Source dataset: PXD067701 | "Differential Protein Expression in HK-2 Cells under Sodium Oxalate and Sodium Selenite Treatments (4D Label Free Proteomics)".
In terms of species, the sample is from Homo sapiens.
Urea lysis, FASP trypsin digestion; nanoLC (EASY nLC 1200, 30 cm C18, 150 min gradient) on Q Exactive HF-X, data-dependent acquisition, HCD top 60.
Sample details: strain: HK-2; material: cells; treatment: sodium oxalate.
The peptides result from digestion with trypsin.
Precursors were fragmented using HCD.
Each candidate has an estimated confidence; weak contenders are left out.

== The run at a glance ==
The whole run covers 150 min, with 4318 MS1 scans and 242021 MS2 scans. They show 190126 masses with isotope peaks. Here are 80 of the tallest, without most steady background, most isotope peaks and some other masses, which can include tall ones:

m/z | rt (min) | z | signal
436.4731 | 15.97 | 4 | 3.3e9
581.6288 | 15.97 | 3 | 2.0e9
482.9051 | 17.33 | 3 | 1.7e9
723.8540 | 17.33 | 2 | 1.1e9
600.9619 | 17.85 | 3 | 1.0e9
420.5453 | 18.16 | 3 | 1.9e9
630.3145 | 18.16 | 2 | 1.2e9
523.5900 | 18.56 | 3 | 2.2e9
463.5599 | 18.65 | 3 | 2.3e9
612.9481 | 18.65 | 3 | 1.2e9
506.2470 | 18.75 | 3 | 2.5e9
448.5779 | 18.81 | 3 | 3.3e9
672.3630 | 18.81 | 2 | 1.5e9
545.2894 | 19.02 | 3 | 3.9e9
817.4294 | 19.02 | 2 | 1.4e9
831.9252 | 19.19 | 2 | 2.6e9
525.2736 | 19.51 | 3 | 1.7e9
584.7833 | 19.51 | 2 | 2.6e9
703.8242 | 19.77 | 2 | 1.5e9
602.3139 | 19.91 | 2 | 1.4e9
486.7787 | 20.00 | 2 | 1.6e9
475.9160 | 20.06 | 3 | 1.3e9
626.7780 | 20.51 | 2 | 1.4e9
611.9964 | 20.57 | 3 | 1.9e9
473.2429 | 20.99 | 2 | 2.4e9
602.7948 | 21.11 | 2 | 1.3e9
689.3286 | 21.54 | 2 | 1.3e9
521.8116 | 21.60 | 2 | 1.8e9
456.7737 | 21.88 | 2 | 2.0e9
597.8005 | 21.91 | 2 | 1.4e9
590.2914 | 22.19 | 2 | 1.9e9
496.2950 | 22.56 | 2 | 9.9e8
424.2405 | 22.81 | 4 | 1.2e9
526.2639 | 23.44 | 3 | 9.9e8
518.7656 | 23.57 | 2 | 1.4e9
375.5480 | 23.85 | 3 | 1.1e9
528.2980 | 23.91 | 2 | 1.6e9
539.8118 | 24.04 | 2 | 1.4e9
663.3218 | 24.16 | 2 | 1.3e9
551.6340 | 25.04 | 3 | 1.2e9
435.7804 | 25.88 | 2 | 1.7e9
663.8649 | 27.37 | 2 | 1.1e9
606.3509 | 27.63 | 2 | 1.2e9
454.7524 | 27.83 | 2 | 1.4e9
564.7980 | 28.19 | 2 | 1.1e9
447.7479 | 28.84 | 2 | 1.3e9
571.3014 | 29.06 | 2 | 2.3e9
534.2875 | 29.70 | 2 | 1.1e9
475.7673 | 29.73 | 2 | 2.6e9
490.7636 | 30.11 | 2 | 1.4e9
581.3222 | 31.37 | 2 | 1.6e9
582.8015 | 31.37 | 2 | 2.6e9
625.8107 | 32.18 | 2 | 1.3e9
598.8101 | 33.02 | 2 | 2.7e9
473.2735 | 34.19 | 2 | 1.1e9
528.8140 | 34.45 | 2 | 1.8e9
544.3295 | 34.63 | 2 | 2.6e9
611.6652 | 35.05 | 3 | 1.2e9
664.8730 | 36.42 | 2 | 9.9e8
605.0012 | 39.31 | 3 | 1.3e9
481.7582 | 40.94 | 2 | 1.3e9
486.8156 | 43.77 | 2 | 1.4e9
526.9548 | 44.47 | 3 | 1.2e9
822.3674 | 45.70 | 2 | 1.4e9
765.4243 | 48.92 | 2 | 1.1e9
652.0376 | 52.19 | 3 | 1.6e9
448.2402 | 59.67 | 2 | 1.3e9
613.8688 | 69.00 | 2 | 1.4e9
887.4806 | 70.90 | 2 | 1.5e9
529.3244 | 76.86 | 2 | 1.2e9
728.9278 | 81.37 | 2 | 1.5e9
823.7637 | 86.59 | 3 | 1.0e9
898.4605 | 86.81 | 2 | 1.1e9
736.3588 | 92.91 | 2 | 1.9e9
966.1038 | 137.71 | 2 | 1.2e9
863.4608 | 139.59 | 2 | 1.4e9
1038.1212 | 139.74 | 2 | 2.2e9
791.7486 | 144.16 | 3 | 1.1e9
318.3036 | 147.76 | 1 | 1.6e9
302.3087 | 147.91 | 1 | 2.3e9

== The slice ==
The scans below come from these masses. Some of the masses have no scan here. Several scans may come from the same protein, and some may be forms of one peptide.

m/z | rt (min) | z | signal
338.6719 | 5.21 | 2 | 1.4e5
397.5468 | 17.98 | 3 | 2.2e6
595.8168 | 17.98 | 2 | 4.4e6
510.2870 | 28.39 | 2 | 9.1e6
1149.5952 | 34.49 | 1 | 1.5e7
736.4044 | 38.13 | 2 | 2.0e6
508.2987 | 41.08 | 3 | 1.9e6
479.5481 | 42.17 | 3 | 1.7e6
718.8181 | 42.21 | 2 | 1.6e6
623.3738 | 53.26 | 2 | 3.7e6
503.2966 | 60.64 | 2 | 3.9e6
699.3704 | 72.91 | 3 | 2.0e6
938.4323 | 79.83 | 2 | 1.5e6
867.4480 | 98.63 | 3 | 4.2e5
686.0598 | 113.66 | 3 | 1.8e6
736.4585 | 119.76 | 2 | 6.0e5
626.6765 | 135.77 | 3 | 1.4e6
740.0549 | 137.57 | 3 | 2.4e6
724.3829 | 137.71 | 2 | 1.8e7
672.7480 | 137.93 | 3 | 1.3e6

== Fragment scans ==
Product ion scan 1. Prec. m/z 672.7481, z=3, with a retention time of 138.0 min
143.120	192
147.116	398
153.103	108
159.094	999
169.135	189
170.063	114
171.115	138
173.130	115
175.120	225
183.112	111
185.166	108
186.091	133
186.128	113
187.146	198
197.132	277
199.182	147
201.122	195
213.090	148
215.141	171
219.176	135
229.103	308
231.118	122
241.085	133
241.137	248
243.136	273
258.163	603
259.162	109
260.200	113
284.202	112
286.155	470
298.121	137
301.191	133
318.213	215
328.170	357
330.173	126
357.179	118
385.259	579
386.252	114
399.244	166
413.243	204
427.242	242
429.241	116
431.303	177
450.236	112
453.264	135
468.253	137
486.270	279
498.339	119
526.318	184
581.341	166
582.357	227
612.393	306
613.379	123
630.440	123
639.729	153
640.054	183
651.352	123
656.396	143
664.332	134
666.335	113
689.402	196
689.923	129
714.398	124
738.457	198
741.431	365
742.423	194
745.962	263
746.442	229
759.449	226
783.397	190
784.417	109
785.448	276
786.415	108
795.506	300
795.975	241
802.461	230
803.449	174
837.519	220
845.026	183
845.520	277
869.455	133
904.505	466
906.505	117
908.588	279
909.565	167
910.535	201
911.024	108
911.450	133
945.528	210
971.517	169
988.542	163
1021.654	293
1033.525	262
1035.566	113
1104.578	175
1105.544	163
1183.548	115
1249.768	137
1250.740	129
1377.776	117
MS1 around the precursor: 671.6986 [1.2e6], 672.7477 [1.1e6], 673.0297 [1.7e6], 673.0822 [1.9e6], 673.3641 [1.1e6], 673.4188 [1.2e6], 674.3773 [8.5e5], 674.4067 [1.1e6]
Matched peaks: 328.170 is b3, 795.506 is y14++, 1021.654 is y9, 845.520 is y15++ M+1, 745.962 is y13++, 427.242 is b4, 582.357 is y5, 837.519 is y7, 910.535 is y16++, 738.457 is y6, 689.402 is y12++, 169.135 is a2, 845.026 is y15++, 399.244 is a4, 1249.768 is y11, 260.200 is y2
Shortlist:
1) VPMVVLQDILAVRPPQIK (prob. 99%)
Likely interfering peptide: GLIEIISNAAEYENIPIR, 3+, precursor 672.38. Ions: 171.115 is b2, 175.120 is y1, 385.259 is y3, 413.243 is b4, 498.339 is y4, 741.431 is y6, 1104.578 is y9

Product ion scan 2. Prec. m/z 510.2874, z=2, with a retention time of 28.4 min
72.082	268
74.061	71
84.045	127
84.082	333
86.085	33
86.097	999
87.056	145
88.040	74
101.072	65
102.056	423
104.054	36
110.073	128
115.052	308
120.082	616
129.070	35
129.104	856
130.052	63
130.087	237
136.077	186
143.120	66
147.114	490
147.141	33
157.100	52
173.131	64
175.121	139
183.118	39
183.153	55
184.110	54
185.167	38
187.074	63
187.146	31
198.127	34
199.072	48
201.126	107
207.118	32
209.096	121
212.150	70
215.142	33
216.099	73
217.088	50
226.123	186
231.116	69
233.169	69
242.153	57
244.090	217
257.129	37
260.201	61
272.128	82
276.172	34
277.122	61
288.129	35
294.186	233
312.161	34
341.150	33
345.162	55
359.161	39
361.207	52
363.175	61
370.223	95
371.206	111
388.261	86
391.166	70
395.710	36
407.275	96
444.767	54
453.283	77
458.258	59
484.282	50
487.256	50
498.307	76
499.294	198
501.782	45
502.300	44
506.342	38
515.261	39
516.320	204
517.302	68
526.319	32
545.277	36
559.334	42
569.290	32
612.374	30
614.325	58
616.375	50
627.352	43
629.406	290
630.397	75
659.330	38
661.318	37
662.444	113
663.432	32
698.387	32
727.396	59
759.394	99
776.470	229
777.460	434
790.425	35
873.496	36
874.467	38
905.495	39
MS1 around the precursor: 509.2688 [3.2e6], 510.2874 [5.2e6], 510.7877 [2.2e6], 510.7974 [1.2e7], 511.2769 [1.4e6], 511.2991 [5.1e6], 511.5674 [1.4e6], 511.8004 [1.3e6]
Matched peaks: 86.097 is imm. L/I, 129.104 is y1-H2O, 120.082 is imm. F, 147.114 is y1, 102.056 is imm. E, 84.082 is imm. K-NH3, 115.052 is b2, 629.406 is y5, 130.087 is y1-NH3, 776.470 is y6, 516.320 is y4, 499.294 is y4-NH3, 87.056 is a2, 84.045 is imm. E-H2O, 388.261 is y3, 498.307 is y4-H2O, 216.099 is a3, 391.166 is b4, 101.072 is imm. Q, 260.201 is y2, 612.374 is y5-NH3
Shortlist:
1) GGEFIQQLK (prob. 99%)

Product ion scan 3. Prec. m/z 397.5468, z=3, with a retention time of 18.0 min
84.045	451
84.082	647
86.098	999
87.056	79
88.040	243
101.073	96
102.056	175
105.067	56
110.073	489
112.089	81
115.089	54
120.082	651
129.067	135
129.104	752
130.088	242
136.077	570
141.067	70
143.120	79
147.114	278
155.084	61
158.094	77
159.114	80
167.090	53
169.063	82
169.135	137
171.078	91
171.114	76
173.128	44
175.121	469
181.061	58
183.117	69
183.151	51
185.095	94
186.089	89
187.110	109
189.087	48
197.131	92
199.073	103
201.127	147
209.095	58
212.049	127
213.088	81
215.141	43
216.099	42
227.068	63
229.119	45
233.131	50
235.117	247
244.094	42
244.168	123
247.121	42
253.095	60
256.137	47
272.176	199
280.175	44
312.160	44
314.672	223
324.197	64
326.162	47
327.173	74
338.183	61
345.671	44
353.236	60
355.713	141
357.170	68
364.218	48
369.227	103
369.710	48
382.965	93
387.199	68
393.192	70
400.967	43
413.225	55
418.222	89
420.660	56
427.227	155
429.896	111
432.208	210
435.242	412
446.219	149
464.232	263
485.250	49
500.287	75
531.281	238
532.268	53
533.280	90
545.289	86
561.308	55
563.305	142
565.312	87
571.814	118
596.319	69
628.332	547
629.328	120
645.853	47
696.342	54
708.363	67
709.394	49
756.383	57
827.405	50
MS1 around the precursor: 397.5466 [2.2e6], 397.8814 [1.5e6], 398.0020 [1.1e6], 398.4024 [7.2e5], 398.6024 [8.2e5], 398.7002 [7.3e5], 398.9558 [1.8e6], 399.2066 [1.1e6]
Matched peaks: 628.332 is y5, 110.073 is imm. H, 175.121 is y1, 435.242 is y8++, 464.232 is b5, 531.281 is y4, 314.672 is y5++, 432.208 is y3, 272.176 is y2, 446.219 is b5-H2O, 563.305 is b6, 545.289 is b6-H2O, 112.089 is imm. R-NH3, 158.094 is y1-NH3, 327.173 is int(PSAA), 393.192 is b4
Shortlist:
1) HPSAAVPVC(+57.02)PR (prob. 99%)

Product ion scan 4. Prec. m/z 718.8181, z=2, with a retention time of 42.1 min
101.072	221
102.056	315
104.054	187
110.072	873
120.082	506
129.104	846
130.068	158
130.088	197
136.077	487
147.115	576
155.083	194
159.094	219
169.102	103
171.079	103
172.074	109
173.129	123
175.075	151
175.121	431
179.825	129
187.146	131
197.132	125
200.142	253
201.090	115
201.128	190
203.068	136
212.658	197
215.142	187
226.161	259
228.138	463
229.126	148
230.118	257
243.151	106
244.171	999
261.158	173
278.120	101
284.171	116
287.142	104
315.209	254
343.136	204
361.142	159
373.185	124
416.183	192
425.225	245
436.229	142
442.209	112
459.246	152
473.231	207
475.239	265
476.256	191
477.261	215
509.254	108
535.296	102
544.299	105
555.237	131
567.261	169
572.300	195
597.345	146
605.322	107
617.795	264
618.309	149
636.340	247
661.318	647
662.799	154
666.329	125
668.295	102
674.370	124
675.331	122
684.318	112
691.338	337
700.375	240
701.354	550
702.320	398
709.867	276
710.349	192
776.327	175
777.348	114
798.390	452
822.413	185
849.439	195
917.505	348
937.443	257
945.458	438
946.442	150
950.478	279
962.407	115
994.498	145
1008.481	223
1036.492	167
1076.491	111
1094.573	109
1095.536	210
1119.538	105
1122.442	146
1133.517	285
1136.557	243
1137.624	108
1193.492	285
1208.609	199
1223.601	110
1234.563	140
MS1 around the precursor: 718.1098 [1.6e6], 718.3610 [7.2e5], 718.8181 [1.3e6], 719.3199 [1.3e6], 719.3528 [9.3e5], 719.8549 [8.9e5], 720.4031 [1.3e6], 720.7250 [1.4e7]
Matched peaks: 244.171 is y2, 110.072 is imm. H, 129.104 is y1-H2O, 661.318 is y5, 147.115 is y1, 120.082 is imm. F, 798.390 is y6, 945.458 is y7, 1133.517 is y9, 475.239 is y4, 315.209 is y3, 159.094 is imm. W, 473.231 is y7++, 130.088 is y1-NH3, 416.183 is int(MFH), 104.054 is imm. M, 567.261 is y9++, 361.142 is b4, 175.075 is a2, 1234.563 is y10, 203.068 is b2, 1076.491 is y8
Shortlist:
1) DSTGMFHWC(+57.02)APK (prob. 99%)

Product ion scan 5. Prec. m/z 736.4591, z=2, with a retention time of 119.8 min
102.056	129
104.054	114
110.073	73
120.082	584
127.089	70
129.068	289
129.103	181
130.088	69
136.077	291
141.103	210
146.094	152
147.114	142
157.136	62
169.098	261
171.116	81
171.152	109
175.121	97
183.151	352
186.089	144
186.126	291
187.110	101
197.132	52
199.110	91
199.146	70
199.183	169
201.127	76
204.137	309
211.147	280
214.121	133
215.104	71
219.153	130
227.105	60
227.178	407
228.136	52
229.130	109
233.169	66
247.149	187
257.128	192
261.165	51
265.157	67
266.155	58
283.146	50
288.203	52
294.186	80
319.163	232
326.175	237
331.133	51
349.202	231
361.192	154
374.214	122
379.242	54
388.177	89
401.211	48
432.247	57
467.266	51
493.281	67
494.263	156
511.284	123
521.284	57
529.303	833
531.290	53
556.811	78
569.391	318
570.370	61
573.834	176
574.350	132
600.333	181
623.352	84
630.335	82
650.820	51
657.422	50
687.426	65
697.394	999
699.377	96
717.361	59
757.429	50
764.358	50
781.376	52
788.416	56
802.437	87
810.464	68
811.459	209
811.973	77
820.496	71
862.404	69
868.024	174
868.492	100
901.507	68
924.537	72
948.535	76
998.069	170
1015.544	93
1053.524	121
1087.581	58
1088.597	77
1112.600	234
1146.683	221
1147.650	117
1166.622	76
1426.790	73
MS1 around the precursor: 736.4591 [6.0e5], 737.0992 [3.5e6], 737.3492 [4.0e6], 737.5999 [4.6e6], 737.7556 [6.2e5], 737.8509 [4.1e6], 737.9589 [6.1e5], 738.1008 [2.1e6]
Matched peaks: 227.178 is b2, 204.137 is y2, 136.077 is imm. Y, 186.126 is y2-H2O, 129.103 is y1-H2O, 573.834 is y11++, 199.183 is a2, 147.114 is y1, 187.110 is y2-NH3, 623.352 is y12++, 948.535 is y9, 820.496 is y8, 130.088 is y1-NH3, 657.422 is y7
Shortlist:
1) LLVPTQYVGAIIGK (prob. 90%)

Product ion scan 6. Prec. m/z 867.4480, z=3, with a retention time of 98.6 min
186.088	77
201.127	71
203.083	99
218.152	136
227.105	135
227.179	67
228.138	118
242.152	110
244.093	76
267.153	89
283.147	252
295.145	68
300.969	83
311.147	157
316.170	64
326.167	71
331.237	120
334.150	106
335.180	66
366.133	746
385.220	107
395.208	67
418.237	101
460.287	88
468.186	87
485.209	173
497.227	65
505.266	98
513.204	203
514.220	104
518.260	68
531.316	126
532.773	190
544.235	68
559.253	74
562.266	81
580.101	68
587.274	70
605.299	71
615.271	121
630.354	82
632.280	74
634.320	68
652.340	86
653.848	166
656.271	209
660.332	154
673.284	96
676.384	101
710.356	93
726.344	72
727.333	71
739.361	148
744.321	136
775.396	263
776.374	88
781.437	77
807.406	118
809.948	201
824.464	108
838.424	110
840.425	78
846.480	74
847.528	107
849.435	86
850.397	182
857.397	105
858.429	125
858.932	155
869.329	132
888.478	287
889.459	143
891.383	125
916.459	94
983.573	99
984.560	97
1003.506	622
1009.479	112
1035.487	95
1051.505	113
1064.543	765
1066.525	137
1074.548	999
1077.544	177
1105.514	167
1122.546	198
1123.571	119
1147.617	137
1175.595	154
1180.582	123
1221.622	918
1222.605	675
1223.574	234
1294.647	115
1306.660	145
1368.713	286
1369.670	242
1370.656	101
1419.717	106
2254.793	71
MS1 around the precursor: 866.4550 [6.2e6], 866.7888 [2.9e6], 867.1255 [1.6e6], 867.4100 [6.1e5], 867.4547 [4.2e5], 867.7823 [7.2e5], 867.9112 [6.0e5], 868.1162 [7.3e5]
Matched peaks: 1064.543 is y10, 1122.546 is b11, 532.773 is y10++, 739.361 is y7, 1009.479 is b10, 838.424 is y8, 1419.717 is b14-H2O, 418.237 is y4, 203.083 is b2, 505.266 is y5, 710.356 is b14-H2O++, 652.340 is y6, 634.320 is y6-H2O, 395.208 is b4-H2O, 316.170 is b3
Shortlist:
1) AMIPGDHSSIIIDSVPEVSFSPSSK (prob. 90%)

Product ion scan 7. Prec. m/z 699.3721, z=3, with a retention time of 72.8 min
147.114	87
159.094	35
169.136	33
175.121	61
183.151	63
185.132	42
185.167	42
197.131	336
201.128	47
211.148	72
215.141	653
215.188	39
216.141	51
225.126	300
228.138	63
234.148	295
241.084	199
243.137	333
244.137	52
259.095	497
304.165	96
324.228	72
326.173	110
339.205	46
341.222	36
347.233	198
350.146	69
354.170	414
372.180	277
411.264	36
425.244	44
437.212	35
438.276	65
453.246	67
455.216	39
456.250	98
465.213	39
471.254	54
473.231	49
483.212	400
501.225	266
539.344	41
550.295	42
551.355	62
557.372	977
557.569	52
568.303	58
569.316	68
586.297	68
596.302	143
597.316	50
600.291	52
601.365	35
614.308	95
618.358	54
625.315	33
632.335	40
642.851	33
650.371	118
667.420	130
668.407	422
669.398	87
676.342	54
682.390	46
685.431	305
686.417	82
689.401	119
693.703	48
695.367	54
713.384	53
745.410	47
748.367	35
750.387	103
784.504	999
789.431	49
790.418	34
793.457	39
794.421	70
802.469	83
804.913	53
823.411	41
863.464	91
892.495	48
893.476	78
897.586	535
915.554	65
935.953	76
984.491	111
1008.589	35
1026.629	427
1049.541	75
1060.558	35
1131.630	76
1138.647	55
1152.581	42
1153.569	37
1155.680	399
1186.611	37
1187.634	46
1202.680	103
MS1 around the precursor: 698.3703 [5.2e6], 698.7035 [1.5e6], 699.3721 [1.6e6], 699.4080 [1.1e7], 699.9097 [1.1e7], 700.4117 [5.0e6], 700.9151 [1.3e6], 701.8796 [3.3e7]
Matched peaks: -
Shortlist: unknown

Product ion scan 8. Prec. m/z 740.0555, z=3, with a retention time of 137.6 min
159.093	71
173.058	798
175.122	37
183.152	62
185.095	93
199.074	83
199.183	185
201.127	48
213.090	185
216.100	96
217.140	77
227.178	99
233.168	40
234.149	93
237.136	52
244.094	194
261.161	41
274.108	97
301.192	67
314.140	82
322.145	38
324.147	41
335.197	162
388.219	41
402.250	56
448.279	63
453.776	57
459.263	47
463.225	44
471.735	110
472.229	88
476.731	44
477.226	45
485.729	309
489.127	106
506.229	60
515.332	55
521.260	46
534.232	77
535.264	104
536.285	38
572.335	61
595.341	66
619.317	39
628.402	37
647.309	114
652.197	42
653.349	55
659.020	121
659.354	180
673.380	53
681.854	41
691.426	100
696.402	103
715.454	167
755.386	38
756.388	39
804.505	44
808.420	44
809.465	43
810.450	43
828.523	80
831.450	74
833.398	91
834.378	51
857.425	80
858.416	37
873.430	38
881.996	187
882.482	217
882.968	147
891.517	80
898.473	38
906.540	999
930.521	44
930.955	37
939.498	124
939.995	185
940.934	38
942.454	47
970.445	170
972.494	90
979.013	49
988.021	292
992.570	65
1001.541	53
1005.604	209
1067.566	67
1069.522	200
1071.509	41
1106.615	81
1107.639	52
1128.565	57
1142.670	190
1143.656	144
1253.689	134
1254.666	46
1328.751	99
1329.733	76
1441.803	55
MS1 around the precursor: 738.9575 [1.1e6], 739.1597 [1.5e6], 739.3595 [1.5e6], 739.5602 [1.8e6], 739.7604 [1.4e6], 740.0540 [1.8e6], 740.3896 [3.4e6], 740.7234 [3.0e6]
Matched peaks: 906.540 is y8, 173.058 is b2, 988.021 is y17++, 1005.604 is y9, 244.094 is b3, 1142.670 is y10, 881.996 is y15++, 939.995 is y16++ M+1, 659.354 is y17+++ M+1, 335.197 is y3, 939.498 is y16++, 659.020 is y17+++, 647.309 is int(PDTGYL), 696.402 is y6, 1328.751 is y11, 216.100 is a3, 234.149 is y2, 831.450 is y14++, 159.093 is y3-H2O++, 595.341 is y5, 448.279 is y4, 453.776 is y8++, 1441.803 is y12, 979.013 is y17-H2O++, 459.263 is int(PLTF), 942.454 is b17++, 809.465 is y7, 322.145 is int(TGY)
Shortlist:
1) DGAPDTGYLWHVPLTFITSK (prob. 99%)

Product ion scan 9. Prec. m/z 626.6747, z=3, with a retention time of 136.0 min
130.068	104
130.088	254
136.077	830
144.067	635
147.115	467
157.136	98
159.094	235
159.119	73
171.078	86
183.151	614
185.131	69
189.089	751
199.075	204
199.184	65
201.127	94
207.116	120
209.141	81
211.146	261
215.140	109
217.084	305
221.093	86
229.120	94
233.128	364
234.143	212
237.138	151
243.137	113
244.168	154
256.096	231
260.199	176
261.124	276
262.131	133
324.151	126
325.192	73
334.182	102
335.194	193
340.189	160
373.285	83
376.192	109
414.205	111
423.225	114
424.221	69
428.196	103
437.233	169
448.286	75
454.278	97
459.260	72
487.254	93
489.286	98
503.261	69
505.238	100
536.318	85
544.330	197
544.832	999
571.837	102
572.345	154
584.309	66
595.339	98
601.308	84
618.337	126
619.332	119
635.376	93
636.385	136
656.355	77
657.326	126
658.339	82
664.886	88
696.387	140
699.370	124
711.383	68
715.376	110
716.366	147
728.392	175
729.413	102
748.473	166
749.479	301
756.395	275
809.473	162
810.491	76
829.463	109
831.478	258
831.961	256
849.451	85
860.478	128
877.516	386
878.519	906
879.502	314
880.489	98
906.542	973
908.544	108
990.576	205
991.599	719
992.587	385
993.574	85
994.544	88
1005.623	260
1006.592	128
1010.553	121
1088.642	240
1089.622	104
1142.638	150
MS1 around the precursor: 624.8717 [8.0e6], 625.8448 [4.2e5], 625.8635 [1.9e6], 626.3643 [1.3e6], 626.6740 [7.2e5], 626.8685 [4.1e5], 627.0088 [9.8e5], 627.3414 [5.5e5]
Against scan 8, this peptide measures about 340.14 Da lighter. The peaks in common include scan 8's y2, y3, y5, y6, y7 and y8.
Matched peaks: 906.542 is y8, 136.077 is imm. Y, 189.089 is a2, 147.115 is y1, 217.084 is b2, 130.088 is y1-NH3, 159.094 is y3-H2O++, 256.096 is b3-H2O, 234.143 is y2, 199.075 is b2-H2O, 335.194 is y3, 809.473 is y7, 340.189 is y6-NH3++, 572.345 is int(PLTFI), 1142.638 is y10, 696.387 is y6, 428.196 is b7-H2O++, 571.837 is y10++, 595.339 is y5, 656.355 is y11-NH3++, 459.260 is int(PLTF)
Shortlist:
1) DTGYLWHVPLTFITSK (prob. 99%)

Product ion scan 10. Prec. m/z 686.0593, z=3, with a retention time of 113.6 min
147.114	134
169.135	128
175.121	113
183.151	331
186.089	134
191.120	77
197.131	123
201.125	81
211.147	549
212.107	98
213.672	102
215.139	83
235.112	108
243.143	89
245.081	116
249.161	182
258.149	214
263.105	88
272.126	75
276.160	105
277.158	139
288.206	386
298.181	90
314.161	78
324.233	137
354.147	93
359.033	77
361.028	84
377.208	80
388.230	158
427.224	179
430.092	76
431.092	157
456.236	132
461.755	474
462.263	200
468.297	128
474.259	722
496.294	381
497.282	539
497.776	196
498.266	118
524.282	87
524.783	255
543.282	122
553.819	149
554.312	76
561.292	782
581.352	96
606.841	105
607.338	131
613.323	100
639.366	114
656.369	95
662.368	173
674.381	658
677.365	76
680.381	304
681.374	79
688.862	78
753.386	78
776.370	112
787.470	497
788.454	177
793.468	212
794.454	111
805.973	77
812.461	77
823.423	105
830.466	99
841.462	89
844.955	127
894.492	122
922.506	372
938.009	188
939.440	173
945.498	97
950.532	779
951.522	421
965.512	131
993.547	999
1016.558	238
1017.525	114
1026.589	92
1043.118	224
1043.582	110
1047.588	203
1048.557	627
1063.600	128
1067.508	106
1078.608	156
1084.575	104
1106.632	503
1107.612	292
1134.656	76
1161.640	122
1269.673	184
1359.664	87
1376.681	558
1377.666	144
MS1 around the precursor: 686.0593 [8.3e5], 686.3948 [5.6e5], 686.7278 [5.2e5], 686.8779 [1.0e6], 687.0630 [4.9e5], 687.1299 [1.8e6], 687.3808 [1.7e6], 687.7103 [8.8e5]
Matched peaks: 993.547 is b9, 561.292 is y5, 950.532 is y8, 474.259 is y4, 674.381 is y6, 211.147 is int(PI), 497.282 is b9++, 1106.632 is b10, 787.470 is y7, 461.755 is b8++, 496.294 is b4, 922.506 is b8, 183.151 is int(PI-CO), 680.381 is b6, 258.149 is y2-H2O, 793.468 is b7, 249.161 is int(IY-CO), 427.224 is int(PSLE), 662.368 is b6-H2O, 388.230 is b7-H2O++, 553.819 is b10++, 277.158 is int(IY), 147.114 is y1, 468.297 is a4, 1063.600 is y9, 543.282 is y5-H2O, 276.160 is y2, 656.369 is y6-H2O, 298.181 is int(IPS), 201.125 is int(SL), 377.208 is y3, 1134.656 is y10
Shortlist:
1) REPIPSLEAIYLLSPTEK (prob. 99%)

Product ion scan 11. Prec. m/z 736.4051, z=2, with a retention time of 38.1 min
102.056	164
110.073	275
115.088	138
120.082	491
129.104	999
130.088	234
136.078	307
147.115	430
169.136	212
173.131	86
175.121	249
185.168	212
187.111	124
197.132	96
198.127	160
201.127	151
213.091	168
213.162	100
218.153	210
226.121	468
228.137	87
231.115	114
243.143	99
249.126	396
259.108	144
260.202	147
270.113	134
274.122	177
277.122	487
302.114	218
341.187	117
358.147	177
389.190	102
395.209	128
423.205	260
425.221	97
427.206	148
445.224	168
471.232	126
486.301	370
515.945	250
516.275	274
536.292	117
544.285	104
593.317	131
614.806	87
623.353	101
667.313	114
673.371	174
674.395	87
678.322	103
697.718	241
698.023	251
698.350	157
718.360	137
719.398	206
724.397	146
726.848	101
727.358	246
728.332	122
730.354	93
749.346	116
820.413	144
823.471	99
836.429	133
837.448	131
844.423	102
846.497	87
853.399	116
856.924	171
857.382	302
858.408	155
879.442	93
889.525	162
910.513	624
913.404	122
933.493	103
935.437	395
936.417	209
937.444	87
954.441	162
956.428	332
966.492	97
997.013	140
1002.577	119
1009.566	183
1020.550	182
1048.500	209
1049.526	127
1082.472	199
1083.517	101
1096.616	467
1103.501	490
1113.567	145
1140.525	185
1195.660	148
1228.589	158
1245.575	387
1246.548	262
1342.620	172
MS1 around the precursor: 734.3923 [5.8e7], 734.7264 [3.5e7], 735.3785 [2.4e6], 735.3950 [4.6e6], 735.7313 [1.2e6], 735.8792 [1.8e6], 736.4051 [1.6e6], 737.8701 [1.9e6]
Matched peaks: 129.104 is y1-H2O, 910.513 is y8, 120.082 is imm. F, 277.122 is b2, 1096.616 is y10, 147.115 is y1, 249.126 is a2, 486.301 is y4, 110.073 is imm. H, 130.088 is y1-NH3, 1009.566 is y9, 102.056 is a1, 1195.660 is y11, 260.202 is y2, 724.397 is y6, 259.108 is b2-H2O, 544.285 is b5-H2O, 623.353 is y5, 823.471 is y7, 425.221 is int(SVTH)
Shortlist:
1) EFVSVSVTHPELK (prob. 99%)

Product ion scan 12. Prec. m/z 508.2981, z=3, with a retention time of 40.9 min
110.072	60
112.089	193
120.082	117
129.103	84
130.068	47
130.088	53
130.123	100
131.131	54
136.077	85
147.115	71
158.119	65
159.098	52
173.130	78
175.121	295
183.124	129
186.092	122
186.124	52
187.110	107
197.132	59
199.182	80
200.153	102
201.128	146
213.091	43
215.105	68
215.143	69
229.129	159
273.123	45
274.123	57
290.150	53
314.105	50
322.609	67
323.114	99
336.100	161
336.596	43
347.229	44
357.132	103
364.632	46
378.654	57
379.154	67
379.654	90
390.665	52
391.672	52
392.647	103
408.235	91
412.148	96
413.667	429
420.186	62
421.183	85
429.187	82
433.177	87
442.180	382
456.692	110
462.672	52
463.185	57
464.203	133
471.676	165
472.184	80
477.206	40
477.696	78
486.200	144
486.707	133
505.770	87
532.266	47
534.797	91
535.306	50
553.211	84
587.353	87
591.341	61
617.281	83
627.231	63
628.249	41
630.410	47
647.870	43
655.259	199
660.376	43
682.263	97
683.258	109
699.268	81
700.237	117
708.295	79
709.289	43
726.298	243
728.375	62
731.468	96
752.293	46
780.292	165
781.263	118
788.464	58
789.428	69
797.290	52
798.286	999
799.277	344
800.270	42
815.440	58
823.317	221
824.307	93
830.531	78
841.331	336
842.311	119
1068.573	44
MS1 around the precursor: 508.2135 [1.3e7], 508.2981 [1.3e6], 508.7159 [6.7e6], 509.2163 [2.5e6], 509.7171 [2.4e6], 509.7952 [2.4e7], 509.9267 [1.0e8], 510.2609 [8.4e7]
Matched peaks: 175.121 is y1, 112.089 is imm. R-NH3, 187.110 is y3++, 534.797 is y10++, 587.353 is y5, 591.341 is y11++, 110.072 is imm. H, 1068.573 is y10, 647.870 is y12++
Shortlist:
1) EVLIGSSHILTPTR (prob. 40%)
2) something else (prob. 60%)

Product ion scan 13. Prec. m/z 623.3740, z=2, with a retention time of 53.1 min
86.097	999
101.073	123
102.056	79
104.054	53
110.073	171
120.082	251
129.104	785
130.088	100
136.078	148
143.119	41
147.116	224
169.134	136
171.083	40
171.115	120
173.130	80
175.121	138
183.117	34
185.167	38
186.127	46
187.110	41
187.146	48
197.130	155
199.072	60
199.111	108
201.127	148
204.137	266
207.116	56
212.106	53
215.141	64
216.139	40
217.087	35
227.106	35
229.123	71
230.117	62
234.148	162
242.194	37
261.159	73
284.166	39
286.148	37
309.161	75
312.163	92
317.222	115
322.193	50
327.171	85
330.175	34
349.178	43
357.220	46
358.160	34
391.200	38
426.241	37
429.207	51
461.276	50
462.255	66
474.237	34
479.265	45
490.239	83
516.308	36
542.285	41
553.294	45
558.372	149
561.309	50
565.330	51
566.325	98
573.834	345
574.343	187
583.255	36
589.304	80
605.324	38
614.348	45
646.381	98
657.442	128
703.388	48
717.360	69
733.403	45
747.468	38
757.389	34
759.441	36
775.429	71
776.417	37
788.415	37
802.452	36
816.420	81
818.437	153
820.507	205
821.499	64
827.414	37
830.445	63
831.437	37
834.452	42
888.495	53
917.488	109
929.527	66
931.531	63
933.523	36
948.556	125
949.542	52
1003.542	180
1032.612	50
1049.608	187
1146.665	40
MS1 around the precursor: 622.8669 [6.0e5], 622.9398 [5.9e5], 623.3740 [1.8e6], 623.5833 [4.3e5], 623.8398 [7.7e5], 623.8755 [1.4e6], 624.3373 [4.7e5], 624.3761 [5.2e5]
Relative to scan 5, this peptide measures about 226.17 Da lighter. Recurring here: scan 5's y1, y2, y8, y9 and y11++.
Matched peaks: 86.097 is imm. L/I, 129.104 is y1-H2O, 573.834 is y11++, 204.137 is y2, 147.116 is y1, 820.507 is y8, 1049.608 is y10, 197.130 is b2, 558.372 is y6, 136.078 is imm. Y, 169.134 is a2, 657.442 is y7, 948.556 is y9, 101.073 is imm. Q, 317.222 is y3, 130.088 is y1-NH3, 327.171 is int(PTQ), 490.239 is int(PTQY), 816.420 is b8, 589.304 is b5, 309.161 is int(PTQ-H2O), 929.527 is b9, 931.531 is y9-NH3, 565.330 is y11-NH3++, 561.309 is a5, 186.127 is y2-H2O, 187.110 is y2-NH3, 1146.665 is y11, 391.200 is int(QYV), 426.241 is b4, 516.308 is y10-H2O++
Shortlist:
1) VPTQYVGAIIGK (prob. 99%)

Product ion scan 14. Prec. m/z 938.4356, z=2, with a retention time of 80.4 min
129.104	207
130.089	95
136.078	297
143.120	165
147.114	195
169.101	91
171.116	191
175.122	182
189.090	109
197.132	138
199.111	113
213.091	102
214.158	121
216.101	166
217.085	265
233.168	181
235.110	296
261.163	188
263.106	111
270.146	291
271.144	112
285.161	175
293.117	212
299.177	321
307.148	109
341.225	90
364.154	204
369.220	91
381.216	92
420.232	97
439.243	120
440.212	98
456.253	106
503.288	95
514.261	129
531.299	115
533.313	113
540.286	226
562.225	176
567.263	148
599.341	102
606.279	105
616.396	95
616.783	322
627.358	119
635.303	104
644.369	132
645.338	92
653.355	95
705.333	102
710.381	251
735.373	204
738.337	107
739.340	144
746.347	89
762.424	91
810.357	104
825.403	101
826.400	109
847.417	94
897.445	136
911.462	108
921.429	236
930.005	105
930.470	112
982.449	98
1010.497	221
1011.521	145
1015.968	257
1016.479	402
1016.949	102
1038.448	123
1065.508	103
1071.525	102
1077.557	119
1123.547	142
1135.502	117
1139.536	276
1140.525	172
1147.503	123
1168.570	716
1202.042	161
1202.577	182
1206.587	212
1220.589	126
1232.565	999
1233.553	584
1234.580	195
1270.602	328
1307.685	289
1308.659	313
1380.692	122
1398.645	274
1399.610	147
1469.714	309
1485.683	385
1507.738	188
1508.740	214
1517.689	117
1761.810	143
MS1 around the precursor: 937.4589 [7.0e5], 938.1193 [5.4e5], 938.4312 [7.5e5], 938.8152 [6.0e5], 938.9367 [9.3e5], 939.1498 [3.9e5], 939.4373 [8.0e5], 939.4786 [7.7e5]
Matched peaks: 1485.683 is y13, 1270.602 is y10, 136.078 is imm. Y, 235.110 is a2, 1139.536 is y9, 1398.645 is y12, 710.381 is y6, 540.286 is y4, 1010.497 is y8, 175.122 is y1, 263.106 is b2, 653.355 is y5
Shortlist:
1) DFQSGAMENWGLTTYR (prob. 99%)

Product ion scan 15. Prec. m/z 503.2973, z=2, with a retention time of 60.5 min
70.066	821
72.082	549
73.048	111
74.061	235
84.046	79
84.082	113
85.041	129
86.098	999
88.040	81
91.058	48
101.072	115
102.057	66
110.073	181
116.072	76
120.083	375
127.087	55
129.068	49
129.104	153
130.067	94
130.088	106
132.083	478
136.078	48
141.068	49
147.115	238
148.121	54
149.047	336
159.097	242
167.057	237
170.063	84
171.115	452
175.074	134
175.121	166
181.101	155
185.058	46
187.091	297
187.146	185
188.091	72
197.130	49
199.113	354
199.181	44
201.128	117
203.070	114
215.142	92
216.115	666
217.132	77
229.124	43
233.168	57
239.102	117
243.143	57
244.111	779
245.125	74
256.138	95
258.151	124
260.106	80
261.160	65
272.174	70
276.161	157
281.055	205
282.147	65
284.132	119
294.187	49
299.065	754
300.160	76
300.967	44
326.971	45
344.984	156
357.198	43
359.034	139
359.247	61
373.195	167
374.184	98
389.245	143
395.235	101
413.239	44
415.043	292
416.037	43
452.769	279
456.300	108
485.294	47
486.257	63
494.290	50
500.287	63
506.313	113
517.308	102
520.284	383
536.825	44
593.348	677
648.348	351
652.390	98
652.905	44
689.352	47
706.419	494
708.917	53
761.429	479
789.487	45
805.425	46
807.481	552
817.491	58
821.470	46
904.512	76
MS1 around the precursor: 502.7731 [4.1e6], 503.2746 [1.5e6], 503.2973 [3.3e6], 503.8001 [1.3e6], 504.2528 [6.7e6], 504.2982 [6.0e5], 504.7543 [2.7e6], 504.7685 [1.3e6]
Matched peaks: 86.098 is imm. L/I, 70.066 is imm. P, 593.348 is y5, 807.481 is y7, 706.419 is y6, 171.115 is a2, 120.083 is imm. F, 199.113 is b2, 452.769 is y8++, 74.061 is a1, 175.121 is y1, 181.101 is b2-H2O, 506.313 is y4, 395.235 is b4-H2O, 300.160 is b3, 904.512 is y8, 282.147 is b3-H2O, 359.247 is y3, 494.290 is parent-H2O++, 413.239 is b4
Shortlist:
1) TPTLSFLAR (prob. 99%)

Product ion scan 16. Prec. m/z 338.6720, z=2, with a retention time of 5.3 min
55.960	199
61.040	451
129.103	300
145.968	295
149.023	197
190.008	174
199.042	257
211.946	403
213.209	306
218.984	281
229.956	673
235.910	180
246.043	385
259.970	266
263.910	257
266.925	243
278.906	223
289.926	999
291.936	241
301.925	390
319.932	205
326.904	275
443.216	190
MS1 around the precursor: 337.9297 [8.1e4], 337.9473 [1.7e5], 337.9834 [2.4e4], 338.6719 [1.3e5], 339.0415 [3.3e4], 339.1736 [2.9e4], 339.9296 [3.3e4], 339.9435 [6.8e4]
Matched peaks: -
Shortlist:
1) KAASDAN (prob. 60%)
2) something else (prob. 40%)

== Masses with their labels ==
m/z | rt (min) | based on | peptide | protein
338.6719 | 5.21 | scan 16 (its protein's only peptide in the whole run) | KAASDAN (uncertain) | OR10Q1, if the peptide is right (rests on one peptide)
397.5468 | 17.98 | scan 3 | HPSAAVPVC(+57.02)PR | MAP7D1
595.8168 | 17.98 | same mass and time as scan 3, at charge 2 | HPSAAVPVC(+57.02)PR | MAP7D1
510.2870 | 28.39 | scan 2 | GGEFIQQLK | RPRD1B
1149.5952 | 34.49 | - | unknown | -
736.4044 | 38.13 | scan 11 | EFVSVSVTHPELK | ERAP1
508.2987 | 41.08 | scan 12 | EVLIGSSHILTPTR (only a guess) | STXBP2, if the peptide is right
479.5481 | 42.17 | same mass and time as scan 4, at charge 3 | DSTGMFHWC(+57.02)APK | KCNMA1
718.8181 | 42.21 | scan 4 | DSTGMFHWC(+57.02)APK | KCNMA1
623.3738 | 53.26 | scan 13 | VPTQYVGAIIGK | IGF2BP1
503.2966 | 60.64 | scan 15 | TPTLSFLAR | MAP7D1
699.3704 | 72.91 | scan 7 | unknown | -
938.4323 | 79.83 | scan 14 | DFQSGAMENWGLTTYR | ERAP1
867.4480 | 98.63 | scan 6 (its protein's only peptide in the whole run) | AMIPGDHSSIIIDSVPEVSFSPSSK | ZHX3 (rests on one peptide)
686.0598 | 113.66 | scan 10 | REPIPSLEAIYLLSPTEK | STXBP2
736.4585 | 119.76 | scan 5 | LLVPTQYVGAIIGK | IGF2BP1
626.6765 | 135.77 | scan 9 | DTGYLWHVPLTFITSK | ERAP1
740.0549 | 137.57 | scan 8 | DGAPDTGYLWHVPLTFITSK | ERAP1
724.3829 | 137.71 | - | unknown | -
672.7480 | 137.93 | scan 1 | VPMVVLQDILAVRPPQIK | CHAF1A

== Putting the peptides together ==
- Scans 3 and 15: 2 peptides of MAP7 domain-containing protein 1 (MAP7D1, Q3KQU3). These scans cover residues 302-310 and 353-363 of its 841 residues.
- Scans 5 and 13: 2 peptides of Insulin-like growth factor 2 mRNA-binding protein 1 (IGF2BP1, Q9NZI8). These scans cover residues 200-213 of its 577 residues.
- Scans 8, 9, 11 and 14: 4 peptides of Endoplasmic reticulum aminopeptidase 1 (ERAP1, Q9NZ08). These scans cover residues 313-328, 383-395 and 554-573 of its 941 residues.